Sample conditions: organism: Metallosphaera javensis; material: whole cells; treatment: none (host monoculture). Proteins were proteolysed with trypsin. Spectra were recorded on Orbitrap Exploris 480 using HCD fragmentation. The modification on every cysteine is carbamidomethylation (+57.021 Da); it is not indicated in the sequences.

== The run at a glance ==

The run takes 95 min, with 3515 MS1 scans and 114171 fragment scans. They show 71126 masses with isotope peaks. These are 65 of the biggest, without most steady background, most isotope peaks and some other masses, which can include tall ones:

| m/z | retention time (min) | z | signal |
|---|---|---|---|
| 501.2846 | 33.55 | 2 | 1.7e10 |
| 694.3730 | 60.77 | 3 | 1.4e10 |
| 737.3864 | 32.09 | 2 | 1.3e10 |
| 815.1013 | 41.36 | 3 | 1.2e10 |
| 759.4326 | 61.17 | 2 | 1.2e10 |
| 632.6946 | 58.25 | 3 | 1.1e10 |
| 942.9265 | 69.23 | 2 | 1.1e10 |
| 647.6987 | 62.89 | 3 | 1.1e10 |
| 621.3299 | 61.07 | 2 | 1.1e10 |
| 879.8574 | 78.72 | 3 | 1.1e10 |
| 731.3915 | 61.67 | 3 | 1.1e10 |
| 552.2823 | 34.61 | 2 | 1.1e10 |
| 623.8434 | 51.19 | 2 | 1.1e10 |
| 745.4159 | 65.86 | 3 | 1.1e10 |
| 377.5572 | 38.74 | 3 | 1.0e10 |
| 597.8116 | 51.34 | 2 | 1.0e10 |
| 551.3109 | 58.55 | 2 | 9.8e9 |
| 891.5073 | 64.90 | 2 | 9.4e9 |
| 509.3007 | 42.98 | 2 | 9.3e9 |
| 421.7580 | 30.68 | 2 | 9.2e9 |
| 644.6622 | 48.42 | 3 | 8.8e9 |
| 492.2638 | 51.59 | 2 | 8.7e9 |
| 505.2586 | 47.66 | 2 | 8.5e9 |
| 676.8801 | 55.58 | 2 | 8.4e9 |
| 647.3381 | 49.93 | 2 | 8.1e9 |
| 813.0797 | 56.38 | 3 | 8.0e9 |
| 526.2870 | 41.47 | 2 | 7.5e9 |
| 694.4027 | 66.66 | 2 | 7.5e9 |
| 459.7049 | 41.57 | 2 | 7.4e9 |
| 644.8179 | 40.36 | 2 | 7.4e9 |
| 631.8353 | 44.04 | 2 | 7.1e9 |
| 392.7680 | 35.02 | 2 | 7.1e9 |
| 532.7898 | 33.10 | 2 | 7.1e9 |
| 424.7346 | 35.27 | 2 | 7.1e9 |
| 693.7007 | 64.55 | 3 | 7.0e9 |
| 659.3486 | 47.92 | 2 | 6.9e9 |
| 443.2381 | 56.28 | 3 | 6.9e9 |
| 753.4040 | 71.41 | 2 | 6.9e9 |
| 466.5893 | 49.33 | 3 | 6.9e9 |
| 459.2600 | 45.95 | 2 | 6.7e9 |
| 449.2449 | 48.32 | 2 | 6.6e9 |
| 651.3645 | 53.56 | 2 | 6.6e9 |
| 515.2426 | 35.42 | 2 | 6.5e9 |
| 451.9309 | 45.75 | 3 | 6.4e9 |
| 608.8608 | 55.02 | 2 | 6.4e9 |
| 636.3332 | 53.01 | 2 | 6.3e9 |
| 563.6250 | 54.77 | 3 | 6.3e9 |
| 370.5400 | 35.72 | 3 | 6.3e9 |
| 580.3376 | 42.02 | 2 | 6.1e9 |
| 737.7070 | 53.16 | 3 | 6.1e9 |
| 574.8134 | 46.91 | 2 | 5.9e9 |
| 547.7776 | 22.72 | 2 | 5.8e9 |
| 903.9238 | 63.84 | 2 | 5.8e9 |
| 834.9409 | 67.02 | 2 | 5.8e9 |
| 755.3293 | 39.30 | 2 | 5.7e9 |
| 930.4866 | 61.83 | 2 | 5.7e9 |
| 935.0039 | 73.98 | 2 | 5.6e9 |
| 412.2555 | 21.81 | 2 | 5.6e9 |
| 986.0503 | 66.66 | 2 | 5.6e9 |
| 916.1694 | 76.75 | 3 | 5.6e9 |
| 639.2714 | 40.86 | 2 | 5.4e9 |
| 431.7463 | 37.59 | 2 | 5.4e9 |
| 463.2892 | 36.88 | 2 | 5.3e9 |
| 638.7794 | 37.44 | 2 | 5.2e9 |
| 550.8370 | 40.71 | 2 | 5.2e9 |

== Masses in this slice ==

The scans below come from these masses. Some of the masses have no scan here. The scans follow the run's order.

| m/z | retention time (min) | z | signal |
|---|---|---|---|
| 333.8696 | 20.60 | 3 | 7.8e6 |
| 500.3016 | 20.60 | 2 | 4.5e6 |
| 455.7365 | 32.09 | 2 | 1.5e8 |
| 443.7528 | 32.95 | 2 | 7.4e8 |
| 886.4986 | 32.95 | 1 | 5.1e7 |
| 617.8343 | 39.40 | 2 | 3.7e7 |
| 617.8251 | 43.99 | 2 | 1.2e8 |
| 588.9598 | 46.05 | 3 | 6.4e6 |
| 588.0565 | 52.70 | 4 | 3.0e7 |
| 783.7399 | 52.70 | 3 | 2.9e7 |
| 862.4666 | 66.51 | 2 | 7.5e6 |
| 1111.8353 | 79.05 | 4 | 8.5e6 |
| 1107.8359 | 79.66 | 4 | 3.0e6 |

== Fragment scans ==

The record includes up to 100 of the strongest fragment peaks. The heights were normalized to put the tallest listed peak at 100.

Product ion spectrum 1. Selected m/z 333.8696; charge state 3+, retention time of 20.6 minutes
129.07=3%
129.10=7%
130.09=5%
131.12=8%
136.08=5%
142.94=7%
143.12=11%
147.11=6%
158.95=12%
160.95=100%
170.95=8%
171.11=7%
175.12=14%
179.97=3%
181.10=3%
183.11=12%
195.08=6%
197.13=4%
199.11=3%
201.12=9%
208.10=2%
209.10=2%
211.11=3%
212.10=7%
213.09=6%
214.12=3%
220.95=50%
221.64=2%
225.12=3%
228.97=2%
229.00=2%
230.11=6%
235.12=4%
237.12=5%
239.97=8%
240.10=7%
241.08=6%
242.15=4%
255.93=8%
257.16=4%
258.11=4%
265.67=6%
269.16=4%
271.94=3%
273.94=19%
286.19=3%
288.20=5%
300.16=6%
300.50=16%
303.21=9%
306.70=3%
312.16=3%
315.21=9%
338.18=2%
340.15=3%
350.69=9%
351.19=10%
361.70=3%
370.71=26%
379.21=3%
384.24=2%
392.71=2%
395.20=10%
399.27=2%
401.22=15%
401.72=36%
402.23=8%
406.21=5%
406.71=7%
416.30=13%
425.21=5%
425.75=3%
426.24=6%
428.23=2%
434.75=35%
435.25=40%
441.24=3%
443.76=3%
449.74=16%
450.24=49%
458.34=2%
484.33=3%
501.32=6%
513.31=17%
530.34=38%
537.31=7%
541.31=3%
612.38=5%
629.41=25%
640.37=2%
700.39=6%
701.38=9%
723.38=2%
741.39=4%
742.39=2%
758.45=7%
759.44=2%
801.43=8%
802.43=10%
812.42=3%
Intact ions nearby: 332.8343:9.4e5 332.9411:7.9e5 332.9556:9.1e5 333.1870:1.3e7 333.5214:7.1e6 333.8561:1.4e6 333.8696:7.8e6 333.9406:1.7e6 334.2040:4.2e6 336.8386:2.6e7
Proposed peptide: IQEVNLRK [99%]
Ion assignments: {"129.10": "y1-H2O", "130.09": "y1-NH3", "147.11": "y1", "225.12": "b2-NH3", "242.15": "b2", "257.16": "y4-NH3++", "265.67": "y4++", "286.19": "y2-NH3", "303.21": "y2", "306.70": "y5-NH3++", "315.21": "y5++", "399.27": "y3-NH3", "416.30": "y3", "434.75": "y7-H2O++", "435.25": "y7-NH3++", "443.76": "y7++", "513.31": "y4-NH3", "530.34": "y4", "612.38": "y5-NH3", "629.41": "y5", "758.45": "y6"}

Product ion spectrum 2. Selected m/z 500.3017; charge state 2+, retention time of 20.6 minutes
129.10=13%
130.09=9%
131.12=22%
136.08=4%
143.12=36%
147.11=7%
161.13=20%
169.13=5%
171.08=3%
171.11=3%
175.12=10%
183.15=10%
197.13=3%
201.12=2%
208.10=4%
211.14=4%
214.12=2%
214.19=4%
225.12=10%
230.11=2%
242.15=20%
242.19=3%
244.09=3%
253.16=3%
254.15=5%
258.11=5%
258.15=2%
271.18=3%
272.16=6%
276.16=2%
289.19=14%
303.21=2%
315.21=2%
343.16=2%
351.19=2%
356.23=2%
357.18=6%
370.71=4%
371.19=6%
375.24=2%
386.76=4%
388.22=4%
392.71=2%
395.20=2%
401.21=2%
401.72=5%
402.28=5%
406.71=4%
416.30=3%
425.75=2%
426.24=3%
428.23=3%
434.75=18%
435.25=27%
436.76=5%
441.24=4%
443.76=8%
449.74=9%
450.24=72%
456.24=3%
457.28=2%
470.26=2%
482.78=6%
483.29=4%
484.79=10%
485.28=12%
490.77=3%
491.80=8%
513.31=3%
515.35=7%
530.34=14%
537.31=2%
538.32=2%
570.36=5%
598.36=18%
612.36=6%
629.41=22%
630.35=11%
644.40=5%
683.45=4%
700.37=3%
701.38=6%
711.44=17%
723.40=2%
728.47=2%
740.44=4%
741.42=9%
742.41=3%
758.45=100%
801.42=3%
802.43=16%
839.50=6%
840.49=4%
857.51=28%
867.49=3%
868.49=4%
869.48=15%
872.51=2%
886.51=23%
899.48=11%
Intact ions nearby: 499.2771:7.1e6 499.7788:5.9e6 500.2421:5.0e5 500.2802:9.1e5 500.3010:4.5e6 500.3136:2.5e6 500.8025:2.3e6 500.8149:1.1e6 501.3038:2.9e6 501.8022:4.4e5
Same neutral mass as scan 1, in a different charge state and at about the same time. Recurring here: scan 1's y1, y2, y3, y4, y5, y5++, y6 and y7++.
Proposed peptide: IQEVNLRK [99%]
Ion assignments: {"129.10": "y1-H2O", "130.09": "y1-NH3", "147.11": "y1", "225.12": "b2-NH3", "242.15": "b2", "303.21": "y2", "315.21": "y5++", "343.16": "internal-EVN", "357.18": "internal-QEV", "371.19": "b3", "416.30": "y3", "434.75": "y7-H2O++", "435.25": "y7-NH3++", "443.76": "y7++", "456.24": "internal-EVNL", "470.26": "b4", "513.31": "y4-NH3", "530.34": "y4", "629.41": "y5", "740.44": "y6-H2O", "741.42": "y6-NH3", "758.45": "y6", "868.49": "y7-H2O", "869.48": "y7-NH3", "886.51": "y7"}

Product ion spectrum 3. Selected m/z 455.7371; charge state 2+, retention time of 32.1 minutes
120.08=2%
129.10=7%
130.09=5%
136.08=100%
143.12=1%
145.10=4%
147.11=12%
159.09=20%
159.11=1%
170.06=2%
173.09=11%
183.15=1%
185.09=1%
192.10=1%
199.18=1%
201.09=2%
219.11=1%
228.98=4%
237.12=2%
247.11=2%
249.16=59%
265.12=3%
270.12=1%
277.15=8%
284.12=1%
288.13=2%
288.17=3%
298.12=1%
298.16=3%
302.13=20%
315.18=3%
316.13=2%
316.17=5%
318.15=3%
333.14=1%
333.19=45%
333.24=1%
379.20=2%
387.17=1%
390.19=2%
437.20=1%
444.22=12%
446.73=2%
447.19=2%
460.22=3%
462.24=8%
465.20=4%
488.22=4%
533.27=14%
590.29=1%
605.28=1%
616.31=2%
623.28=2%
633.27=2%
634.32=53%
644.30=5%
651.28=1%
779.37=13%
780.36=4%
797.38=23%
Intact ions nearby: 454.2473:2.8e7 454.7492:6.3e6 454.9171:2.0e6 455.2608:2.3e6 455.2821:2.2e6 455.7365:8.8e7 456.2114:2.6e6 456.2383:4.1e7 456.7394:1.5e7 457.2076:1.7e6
Proposed peptide: LYTAEWK [99%]
Ion assignments: {"129.10": "y1-H2O", "130.09": "y1-NH3", "136.08": "imm(Y)", "145.10": "internal-TA-CO", "147.11": "y1", "159.09": "imm(W)", "173.09": "internal-TA", "201.09": "internal-AE", "237.12": "internal-YT-CO", "247.11": "internal-YT-H2O", "249.16": "a2", "265.12": "internal-YT", "277.15": "b2", "284.12": "internal-TAE-H2O", "288.13": "internal-EW-CO", "298.12": "internal-EW-H2O", "302.13": "internal-TAE", "315.18": "y2-H2O", "316.13": "internal-EW", "316.17": "y2-NH3", "333.19": "y2", "387.17": "internal-AEW", "390.19": "y6-H2O++", "444.22": "y3-H2O", "446.73": "precursor-H2O++", "462.24": "y3", "465.20": "internal-YTAE", "488.22": "internal-TAEW", "533.27": "y4", "616.31": "y5-H2O", "634.32": "y5", "779.37": "y6-H2O", "780.36": "y6-NH3", "797.38": "y6"}

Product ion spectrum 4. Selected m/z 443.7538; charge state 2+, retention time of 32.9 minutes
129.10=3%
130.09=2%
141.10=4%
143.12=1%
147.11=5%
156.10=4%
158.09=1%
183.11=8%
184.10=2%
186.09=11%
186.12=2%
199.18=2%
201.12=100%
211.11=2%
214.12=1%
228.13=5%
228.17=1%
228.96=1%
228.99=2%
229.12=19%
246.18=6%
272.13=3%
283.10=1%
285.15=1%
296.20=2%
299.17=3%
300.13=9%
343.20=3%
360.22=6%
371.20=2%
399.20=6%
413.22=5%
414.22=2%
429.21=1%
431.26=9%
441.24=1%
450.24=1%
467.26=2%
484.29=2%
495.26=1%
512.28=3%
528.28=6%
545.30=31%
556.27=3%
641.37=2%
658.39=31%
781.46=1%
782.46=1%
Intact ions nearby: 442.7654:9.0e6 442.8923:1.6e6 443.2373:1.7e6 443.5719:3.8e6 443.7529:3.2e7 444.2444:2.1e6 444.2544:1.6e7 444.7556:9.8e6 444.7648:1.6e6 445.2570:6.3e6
Proposed peptide: DLINANVK [99%]
Ion assignments: {"129.10": "y1-H2O", "130.09": "y1-NH3", "147.11": "y1", "158.09": "internal-NA-CO", "186.09": "internal-NA", "186.12": "internal-NV-CO", "201.12": "a2", "211.11": "b2-H2O", "214.12": "internal-NV", "228.13": "internal-IN", "229.12": "b2", "246.18": "y2", "285.15": "internal-ANV", "299.17": "internal-INA", "300.13": "internal-NAN", "343.20": "y3-NH3", "360.22": "y3", "399.20": "internal-NANV", "413.22": "internal-INAN", "431.26": "y4", "528.28": "y5-NH3", "545.30": "y5", "641.37": "y6-NH3", "658.39": "y6"}

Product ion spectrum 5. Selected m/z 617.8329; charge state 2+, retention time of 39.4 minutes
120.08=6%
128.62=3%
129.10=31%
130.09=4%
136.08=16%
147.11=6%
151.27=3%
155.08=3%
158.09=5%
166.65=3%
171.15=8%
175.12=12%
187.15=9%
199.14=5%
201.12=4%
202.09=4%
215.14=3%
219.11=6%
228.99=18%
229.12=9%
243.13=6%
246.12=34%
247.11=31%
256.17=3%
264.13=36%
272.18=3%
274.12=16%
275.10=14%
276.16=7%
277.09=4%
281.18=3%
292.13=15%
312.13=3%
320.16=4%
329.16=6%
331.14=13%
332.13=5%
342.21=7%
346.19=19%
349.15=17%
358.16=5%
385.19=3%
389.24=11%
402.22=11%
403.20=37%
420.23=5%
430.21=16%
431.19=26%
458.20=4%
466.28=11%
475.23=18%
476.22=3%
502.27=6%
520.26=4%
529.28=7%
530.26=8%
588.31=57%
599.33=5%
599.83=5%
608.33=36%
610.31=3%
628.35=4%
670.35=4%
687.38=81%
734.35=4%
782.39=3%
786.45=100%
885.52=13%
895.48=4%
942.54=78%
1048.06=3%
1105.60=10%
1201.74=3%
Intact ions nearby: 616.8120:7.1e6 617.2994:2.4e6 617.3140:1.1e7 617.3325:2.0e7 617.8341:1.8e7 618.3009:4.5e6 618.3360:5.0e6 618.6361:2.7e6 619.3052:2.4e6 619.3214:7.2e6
Proposed peptide: QYGVVVIENGR at M+1 [99%]
Ion assignments: {"136.08": "imm(Y)", "158.09": "y1-NH3", "171.15": "internal-VV-CO", "175.12": "y1", "199.14": "internal-VV", "215.14": "internal-IE-CO", "243.13": "internal-IE", "256.17": "internal-GVV", "264.13": "a2", "274.12": "b2-H2O", "275.10": "b2-NH3", "292.13": "b2", "320.16": "internal-YGV", "329.16": "y3-NH3", "331.14": "b3-H2O", "332.13": "b3-NH3", "346.19": "y3", "349.15": "b3", "430.21": "b4-H2O", "431.19": "b4-NH3", "458.20": "y4-NH3", "475.23": "y4", "529.28": "b5-H2O", "530.26": "b5-NH3", "588.31": "y5", "608.33": "precursor-H2O++", "628.35": "b6-H2O", "670.35": "y6-NH3", "687.38": "y6", "786.45": "y7", "885.52": "y8", "942.54": "y9", "1105.60": "y10"}

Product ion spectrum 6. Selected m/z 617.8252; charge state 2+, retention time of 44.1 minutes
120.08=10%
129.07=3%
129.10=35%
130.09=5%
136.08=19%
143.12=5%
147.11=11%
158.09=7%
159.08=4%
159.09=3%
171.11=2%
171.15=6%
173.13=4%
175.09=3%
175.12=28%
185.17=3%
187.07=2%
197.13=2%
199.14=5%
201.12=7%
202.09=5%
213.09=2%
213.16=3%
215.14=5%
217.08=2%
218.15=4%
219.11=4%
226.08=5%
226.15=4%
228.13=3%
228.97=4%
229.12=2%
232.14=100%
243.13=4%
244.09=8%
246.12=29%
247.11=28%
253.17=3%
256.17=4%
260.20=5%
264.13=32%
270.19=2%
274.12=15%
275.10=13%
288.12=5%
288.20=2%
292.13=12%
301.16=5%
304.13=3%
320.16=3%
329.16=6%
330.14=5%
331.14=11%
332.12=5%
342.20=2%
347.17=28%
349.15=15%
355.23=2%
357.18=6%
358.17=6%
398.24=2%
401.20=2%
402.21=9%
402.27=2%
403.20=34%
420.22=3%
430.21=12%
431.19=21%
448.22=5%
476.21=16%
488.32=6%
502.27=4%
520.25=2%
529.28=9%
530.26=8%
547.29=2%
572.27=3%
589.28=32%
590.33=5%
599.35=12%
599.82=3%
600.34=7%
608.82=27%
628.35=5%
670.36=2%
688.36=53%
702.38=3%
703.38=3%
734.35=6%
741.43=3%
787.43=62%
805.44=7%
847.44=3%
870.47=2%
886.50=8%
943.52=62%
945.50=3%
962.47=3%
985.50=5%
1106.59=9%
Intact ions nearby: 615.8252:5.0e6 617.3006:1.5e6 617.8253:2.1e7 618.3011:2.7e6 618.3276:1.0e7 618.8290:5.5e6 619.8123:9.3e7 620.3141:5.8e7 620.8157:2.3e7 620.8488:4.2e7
Proposed peptide: QYGVVVIEN[+0.9840]GR [99%]
Ion assignments: {"136.08": "imm(Y)", "158.09": "y1-NH3", "171.15": "internal-VV-CO", "175.12": "y1", "185.17": "internal-VI-CO", "199.14": "internal-VV", "213.16": "internal-VI", "215.14": "internal-IE-CO", "232.14": "y2", "243.13": "internal-IE", "256.17": "internal-GVV", "264.13": "a2", "274.12": "b2-H2O", "275.10": "b2-NH3", "292.13": "b2", "320.16": "internal-YGV", "329.16": "y3-H2O", "330.14": "y3-NH3", "331.14": "b3-H2O", "332.12": "b3-NH3", "342.20": "internal-VIE", "347.17": "y3", "349.15": "b3", "355.23": "internal-GVVV", "420.22": "a4", "430.21": "b4-H2O", "431.19": "b4-NH3", "448.22": "b4", "476.21": "y4", "529.28": "b5-H2O", "530.26": "b5-NH3", "547.29": "b5", "572.27": "y5-NH3", "589.28": "y5", "608.82": "precursor-H2O++", "628.35": "b6-H2O", "670.36": "y6-H2O", "688.36": "y6", "741.43": "b7-H2O", "787.43": "y7", "870.47": "b8-H2O", "886.50": "y8", "943.52": "y9", "985.50": "b9-H2O", "1106.59": "y10"}

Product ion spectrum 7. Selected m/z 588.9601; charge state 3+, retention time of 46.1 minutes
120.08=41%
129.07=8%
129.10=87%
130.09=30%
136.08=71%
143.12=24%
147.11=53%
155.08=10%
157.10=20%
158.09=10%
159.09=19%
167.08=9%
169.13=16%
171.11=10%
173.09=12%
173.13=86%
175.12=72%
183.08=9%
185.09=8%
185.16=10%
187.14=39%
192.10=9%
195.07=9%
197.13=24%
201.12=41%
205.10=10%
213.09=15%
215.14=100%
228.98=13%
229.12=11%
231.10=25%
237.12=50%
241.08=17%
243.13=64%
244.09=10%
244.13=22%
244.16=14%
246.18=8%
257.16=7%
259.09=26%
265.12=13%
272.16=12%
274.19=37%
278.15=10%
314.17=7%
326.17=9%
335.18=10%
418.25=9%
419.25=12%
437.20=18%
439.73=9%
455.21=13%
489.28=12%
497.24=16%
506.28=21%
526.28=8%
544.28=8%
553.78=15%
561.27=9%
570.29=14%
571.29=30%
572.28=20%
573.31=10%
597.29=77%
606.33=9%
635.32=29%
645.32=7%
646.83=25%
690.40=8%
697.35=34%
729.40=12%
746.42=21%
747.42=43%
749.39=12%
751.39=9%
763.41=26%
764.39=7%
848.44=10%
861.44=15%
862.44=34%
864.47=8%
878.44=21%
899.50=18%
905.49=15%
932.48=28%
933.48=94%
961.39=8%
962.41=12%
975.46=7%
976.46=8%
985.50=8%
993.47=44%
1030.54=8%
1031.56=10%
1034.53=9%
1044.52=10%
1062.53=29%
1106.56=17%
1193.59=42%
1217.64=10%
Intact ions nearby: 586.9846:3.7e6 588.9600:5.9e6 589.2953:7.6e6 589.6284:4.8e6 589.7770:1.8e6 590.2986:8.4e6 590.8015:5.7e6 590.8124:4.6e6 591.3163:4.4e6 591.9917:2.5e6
Proposed peptide: unidentified

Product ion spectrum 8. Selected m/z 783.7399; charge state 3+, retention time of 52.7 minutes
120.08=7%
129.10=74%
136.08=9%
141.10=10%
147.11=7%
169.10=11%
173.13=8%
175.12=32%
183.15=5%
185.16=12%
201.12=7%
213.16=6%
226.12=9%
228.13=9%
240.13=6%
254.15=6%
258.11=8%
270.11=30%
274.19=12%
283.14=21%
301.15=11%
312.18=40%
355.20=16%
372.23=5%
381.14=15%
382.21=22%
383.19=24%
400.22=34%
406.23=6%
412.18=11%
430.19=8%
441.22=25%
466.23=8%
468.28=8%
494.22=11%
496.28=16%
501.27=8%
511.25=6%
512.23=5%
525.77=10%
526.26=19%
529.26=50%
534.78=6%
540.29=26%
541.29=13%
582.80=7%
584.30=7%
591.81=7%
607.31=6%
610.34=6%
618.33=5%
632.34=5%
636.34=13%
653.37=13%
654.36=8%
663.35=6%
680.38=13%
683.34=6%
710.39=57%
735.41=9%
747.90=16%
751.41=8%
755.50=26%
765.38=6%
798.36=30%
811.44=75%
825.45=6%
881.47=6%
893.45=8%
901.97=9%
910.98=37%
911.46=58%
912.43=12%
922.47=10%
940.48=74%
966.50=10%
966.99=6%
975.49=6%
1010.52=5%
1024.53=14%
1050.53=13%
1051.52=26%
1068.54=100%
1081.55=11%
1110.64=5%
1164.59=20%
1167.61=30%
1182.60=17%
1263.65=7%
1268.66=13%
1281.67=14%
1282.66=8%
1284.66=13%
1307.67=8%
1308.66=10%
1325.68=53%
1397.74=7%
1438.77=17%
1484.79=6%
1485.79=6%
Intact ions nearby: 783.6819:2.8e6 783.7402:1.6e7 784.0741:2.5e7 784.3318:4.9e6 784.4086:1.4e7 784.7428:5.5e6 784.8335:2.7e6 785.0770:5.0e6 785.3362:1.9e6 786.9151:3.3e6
Proposed peptide: GDKVEPGDILGVVQETGLVEHR at M+2 [90%]
Ion assignments: {"175.12": "y1", "185.16": "internal-LV-CO", "213.16": "internal-LV", "228.13": "internal-VQ", "258.11": "internal-QE", "270.11": "internal-PGD", "283.14": "b3-H2O", "301.15": "b3", "312.18": "y2", "372.23": "a4", "382.21": "b4-H2O", "383.19": "b4-NH3", "400.22": "b4", "406.23": "y7++", "441.22": "y3", "496.28": "internal-PGDIL", "501.27": "a5", "511.25": "b5-H2O", "512.23": "b5-NH3", "525.77": "y9-H2O++", "526.26": "y9-NH3++", "529.26": "b5", "534.78": "y9++", "540.29": "y4", "541.29": "b11++", "653.37": "y5", "710.39": "y6", "798.36": "b8", "811.44": "y7", "893.45": "b9-H2O", "922.47": "y8-H2O", "940.48": "y8", "1024.53": "b10", "1050.53": "y9-H2O", "1051.52": "y9-NH3", "1068.54": "y9", "1081.55": "b11", "1167.61": "y10"}

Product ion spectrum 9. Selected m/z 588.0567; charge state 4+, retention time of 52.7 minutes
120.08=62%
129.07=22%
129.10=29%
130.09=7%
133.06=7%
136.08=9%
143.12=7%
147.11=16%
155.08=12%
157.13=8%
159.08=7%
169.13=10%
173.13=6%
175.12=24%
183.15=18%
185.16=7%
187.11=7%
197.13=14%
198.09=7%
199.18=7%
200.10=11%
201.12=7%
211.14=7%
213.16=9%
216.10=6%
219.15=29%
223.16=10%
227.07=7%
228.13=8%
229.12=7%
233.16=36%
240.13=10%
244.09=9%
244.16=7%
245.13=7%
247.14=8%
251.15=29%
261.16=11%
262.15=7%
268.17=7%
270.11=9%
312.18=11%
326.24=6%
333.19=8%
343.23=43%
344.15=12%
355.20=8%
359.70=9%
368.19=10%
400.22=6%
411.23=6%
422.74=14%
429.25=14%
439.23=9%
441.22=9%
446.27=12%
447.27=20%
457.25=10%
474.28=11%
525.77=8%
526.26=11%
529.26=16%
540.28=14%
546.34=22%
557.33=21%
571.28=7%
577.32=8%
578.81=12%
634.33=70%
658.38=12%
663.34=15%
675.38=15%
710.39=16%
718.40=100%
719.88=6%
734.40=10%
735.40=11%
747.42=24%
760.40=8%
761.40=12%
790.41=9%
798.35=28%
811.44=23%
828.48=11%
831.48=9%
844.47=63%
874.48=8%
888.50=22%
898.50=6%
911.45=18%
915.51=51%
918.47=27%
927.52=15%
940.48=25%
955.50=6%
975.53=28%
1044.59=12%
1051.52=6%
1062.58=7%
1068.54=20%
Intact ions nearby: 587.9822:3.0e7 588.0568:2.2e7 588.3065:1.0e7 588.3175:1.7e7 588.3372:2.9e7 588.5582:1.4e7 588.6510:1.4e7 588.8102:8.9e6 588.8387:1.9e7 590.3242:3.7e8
Proposed peptide: GDKVEPGDILGVVQ[+0.9840]ETGLVEHR at M+1 [50%] or GDKVEPGDILGVVQETGLVEHR at M+2 [40%]
The extra dalton could be deamidation or an isotope peak.
Ion assignments (top candidate): {"175.12": "y1", "312.18": "y2", "400.22": "b4", "441.22": "y3", "526.26": "y9-H2O++", "529.26": "b5", "634.33": "y11++", "710.39": "y6", "811.44": "y7", "911.45": "b9", "940.48": "y8", "1051.52": "y9-H2O"}

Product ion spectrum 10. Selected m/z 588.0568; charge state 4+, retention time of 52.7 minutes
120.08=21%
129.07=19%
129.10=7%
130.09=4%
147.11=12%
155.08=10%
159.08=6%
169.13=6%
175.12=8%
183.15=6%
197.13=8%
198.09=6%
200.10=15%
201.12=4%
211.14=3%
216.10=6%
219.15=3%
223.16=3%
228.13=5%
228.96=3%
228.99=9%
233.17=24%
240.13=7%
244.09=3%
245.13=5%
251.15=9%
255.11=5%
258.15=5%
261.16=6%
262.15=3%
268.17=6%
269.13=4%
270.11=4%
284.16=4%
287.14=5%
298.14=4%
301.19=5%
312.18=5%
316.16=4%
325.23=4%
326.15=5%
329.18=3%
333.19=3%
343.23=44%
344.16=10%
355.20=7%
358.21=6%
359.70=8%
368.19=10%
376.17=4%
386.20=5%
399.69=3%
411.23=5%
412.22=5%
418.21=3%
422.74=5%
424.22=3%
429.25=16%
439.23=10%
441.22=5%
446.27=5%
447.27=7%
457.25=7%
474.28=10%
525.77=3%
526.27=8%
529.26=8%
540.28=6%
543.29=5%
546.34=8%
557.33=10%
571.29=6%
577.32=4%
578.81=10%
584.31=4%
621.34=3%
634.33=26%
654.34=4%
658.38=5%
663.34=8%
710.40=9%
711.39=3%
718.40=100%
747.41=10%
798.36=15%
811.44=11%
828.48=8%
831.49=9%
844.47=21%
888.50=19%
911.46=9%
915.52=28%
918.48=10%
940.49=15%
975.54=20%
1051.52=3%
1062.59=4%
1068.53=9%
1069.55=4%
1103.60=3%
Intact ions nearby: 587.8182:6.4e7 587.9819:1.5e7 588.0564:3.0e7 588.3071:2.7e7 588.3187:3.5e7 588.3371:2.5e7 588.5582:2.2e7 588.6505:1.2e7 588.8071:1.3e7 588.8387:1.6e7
Proposed peptide: GDKVEPGDILGVVQ[+0.9840]ETGLVEHR at M+1 [85%] or GDKVEPGDILGVVQETGLVEHR at M+2 [5%]
The extra dalton could be deamidation or an isotope peak.
Ion assignments (top candidate): {"175.12": "y1", "312.18": "y2", "399.69": "b8++", "441.22": "y3", "526.27": "y9-H2O++", "529.26": "b5", "540.28": "y4", "634.33": "y11++", "654.34": "y12-NH3++", "710.40": "y6", "798.36": "b8", "811.44": "y7", "911.46": "b9", "940.49": "y8", "1051.52": "y9-H2O", "1069.55": "y9"}

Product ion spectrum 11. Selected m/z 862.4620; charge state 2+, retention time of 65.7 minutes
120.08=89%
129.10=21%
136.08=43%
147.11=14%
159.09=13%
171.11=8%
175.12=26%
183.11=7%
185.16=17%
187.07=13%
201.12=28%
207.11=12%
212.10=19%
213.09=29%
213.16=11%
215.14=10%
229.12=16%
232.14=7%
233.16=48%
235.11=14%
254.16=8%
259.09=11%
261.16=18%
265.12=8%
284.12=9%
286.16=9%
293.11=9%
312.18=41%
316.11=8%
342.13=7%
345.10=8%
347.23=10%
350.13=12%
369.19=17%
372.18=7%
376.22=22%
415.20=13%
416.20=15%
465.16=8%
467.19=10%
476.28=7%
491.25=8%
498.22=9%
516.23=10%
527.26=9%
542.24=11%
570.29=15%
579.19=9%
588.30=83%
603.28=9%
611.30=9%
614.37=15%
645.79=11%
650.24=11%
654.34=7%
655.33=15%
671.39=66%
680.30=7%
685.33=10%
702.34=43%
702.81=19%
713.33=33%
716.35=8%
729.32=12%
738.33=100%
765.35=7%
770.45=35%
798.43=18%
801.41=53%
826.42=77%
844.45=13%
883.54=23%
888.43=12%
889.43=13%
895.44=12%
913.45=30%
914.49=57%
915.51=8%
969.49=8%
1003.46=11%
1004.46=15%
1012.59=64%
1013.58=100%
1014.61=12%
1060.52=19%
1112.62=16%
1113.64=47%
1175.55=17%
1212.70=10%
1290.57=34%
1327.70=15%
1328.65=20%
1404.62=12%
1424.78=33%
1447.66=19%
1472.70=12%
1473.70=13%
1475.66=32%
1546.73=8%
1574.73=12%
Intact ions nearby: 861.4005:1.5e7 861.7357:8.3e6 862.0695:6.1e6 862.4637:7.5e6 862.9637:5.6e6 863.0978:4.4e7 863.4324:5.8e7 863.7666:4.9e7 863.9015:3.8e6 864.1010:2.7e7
Proposed peptide: EVAPN[+0.9840]VTELVGPTLGAR [95%]
Ion assignments: {"175.12": "y1", "201.12": "a2", "229.12": "b2", "286.16": "y3-NH3", "611.30": "b6", "614.37": "y6", "671.39": "y7", "770.45": "y8", "883.54": "y9", "1012.59": "y10", "1113.64": "y11", "1212.70": "y12", "1327.70": "y13", "1424.78": "y14"}

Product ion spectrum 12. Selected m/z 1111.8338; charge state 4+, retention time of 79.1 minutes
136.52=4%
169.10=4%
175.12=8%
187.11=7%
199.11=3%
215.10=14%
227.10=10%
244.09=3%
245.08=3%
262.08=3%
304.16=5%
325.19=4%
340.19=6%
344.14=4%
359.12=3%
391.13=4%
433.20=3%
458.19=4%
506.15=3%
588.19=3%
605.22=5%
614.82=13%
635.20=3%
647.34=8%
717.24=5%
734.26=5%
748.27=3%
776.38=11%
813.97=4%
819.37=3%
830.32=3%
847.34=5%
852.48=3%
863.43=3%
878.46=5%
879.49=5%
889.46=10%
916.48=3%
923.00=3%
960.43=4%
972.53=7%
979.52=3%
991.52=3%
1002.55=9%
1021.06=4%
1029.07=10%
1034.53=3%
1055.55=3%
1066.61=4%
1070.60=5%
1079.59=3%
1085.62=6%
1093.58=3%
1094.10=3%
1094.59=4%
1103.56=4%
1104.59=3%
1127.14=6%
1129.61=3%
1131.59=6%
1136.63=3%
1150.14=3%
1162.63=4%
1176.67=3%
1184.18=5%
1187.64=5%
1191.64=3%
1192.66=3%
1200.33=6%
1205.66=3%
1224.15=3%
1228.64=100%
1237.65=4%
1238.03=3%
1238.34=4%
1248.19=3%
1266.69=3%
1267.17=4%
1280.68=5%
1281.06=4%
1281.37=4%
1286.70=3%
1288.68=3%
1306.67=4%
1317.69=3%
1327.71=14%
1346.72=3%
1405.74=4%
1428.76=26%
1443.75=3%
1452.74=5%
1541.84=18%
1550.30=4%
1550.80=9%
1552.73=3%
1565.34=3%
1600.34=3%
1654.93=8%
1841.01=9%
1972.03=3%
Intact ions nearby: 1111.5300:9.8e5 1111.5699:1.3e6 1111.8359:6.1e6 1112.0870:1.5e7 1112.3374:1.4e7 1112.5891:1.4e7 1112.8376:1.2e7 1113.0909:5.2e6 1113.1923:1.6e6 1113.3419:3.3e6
Proposed peptide: VDENM[+15.9949]EILVTRPVGELTPINVHMWLLTVPELLETLEER [99%]
Ion assignments: {"175.12": "y1", "187.11": "a2", "199.11": "internal-TP", "215.10": "b2", "227.10": "internal-PE", "244.09": "internal-EN", "245.08": "internal-DE", "262.08": "internal-NM[+15.9949]", "304.16": "y2", "325.19": "internal-PIN", "340.19": "internal-PEL", "344.14": "b3", "359.12": "internal-DEN", "391.13": "internal-ENM[+15.9949]", "433.20": "y3", "458.19": "b4", "506.15": "internal-DENM[+15.9949]", "588.19": "b5-NH3", "605.22": "b5", "614.82": "y10++", "647.34": "y5", "717.24": "b6-NH3", "734.26": "b6", "776.38": "y6", "830.32": "b7-NH3", "847.34": "b7", "889.46": "y7", "960.43": "b8", "1002.55": "y8", "1104.59": "y18++", "1131.59": "y9", "1228.64": "y10", "1266.69": "y21++", "1327.71": "y11", "1428.76": "y12", "1541.84": "y13", "1550.30": "b27-H2O++", "1550.80": "b27-NH3++", "1600.34": "b28-NH3++", "1654.93": "y14", "1841.01": "y15", "1972.03": "y16"}

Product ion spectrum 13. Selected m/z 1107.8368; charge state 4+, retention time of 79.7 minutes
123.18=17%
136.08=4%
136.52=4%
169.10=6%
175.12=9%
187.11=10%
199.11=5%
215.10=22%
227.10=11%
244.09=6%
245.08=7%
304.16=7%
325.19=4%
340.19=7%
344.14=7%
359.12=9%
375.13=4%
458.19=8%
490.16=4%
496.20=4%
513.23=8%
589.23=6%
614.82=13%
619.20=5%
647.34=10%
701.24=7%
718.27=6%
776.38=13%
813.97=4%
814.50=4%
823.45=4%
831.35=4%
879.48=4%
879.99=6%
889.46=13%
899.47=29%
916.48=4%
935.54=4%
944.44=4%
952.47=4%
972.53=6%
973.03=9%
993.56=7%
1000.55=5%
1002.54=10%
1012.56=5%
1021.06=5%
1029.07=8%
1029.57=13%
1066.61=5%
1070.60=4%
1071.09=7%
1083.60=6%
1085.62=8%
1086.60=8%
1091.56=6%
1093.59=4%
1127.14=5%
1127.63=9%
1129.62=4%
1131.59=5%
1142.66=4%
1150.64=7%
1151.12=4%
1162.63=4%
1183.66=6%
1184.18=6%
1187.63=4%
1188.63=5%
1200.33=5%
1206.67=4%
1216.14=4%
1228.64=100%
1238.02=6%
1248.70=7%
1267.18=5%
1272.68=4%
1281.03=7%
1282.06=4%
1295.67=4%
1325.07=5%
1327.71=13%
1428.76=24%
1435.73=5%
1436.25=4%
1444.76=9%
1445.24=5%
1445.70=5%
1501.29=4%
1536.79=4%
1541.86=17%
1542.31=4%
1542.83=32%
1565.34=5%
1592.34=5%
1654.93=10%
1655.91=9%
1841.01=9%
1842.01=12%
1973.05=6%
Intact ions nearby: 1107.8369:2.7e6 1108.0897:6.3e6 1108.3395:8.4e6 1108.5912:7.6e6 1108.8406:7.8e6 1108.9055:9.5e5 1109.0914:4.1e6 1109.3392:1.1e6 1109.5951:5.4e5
Relative to scan 12, this peptide measures about 15.99 Da lighter. The peaks in common include that scan's y9, y10, y10++, y11, y12, y13, y14 and y15. Shifted by that mass: scan 12's b5 to 589.23, b6 to 718.27, b7 to 831.35, b8 to 944.44.
Proposed peptide: VDENMEILVTRPVGELTPINVHMWLLTVPELLETLEER [99%]
Ion assignments: {"175.12": "y1", "187.11": "a2", "199.11": "internal-TP", "215.10": "b2", "227.10": "internal-PE", "244.09": "internal-EN", "245.08": "internal-DE", "304.16": "y2", "325.19": "internal-PIN", "340.19": "internal-PEL", "344.14": "b3", "359.12": "internal-DEN", "375.13": "internal-ENM", "458.19": "b4", "490.16": "internal-DENM", "589.23": "b5", "614.82": "y10++", "647.34": "y5", "701.24": "b6-NH3", "718.27": "b6", "776.38": "y6", "831.35": "b7", "889.46": "y7", "944.44": "b8", "1002.54": "y8", "1131.59": "y9", "1228.64": "y10", "1327.71": "y11", "1428.76": "y12", "1435.73": "b25-NH3++", "1541.86": "y13", "1542.31": "b27-H2O++", "1592.34": "b28-NH3++", "1654.93": "y14", "1841.01": "y15", "1842.01": "y15 13C"}

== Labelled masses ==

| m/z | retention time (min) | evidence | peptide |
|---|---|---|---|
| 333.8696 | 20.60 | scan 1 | IQEVNLRK |
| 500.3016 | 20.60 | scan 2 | IQEVNLRK |
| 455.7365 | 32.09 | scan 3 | LYTAEWK |
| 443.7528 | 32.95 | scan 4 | DLINANVK |
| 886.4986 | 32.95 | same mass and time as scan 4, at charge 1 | DLINANVK |
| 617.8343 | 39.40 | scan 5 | QYGVVVIENGR at M+1 |
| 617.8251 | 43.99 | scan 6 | QYGVVVIEN[+0.9840]GR |
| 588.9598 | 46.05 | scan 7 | not assigned |
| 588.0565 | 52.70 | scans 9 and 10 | GDKVEPGDILGVVQ[+0.9840]ETGLVEHR at M+1 |
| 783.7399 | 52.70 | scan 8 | GDKVEPGDILGVVQETGLVEHR at M+2 |
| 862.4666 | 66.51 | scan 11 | EVAPN[+0.9840]VTELVGPTLGAR |
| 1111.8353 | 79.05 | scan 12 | VDENM[+15.9949]EILVTRPVGELTPINVHMWLLTVPELLETLEER |
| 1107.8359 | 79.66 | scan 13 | VDENMEILVTRPVGELTPINVHMWLLTVPELLETLEER |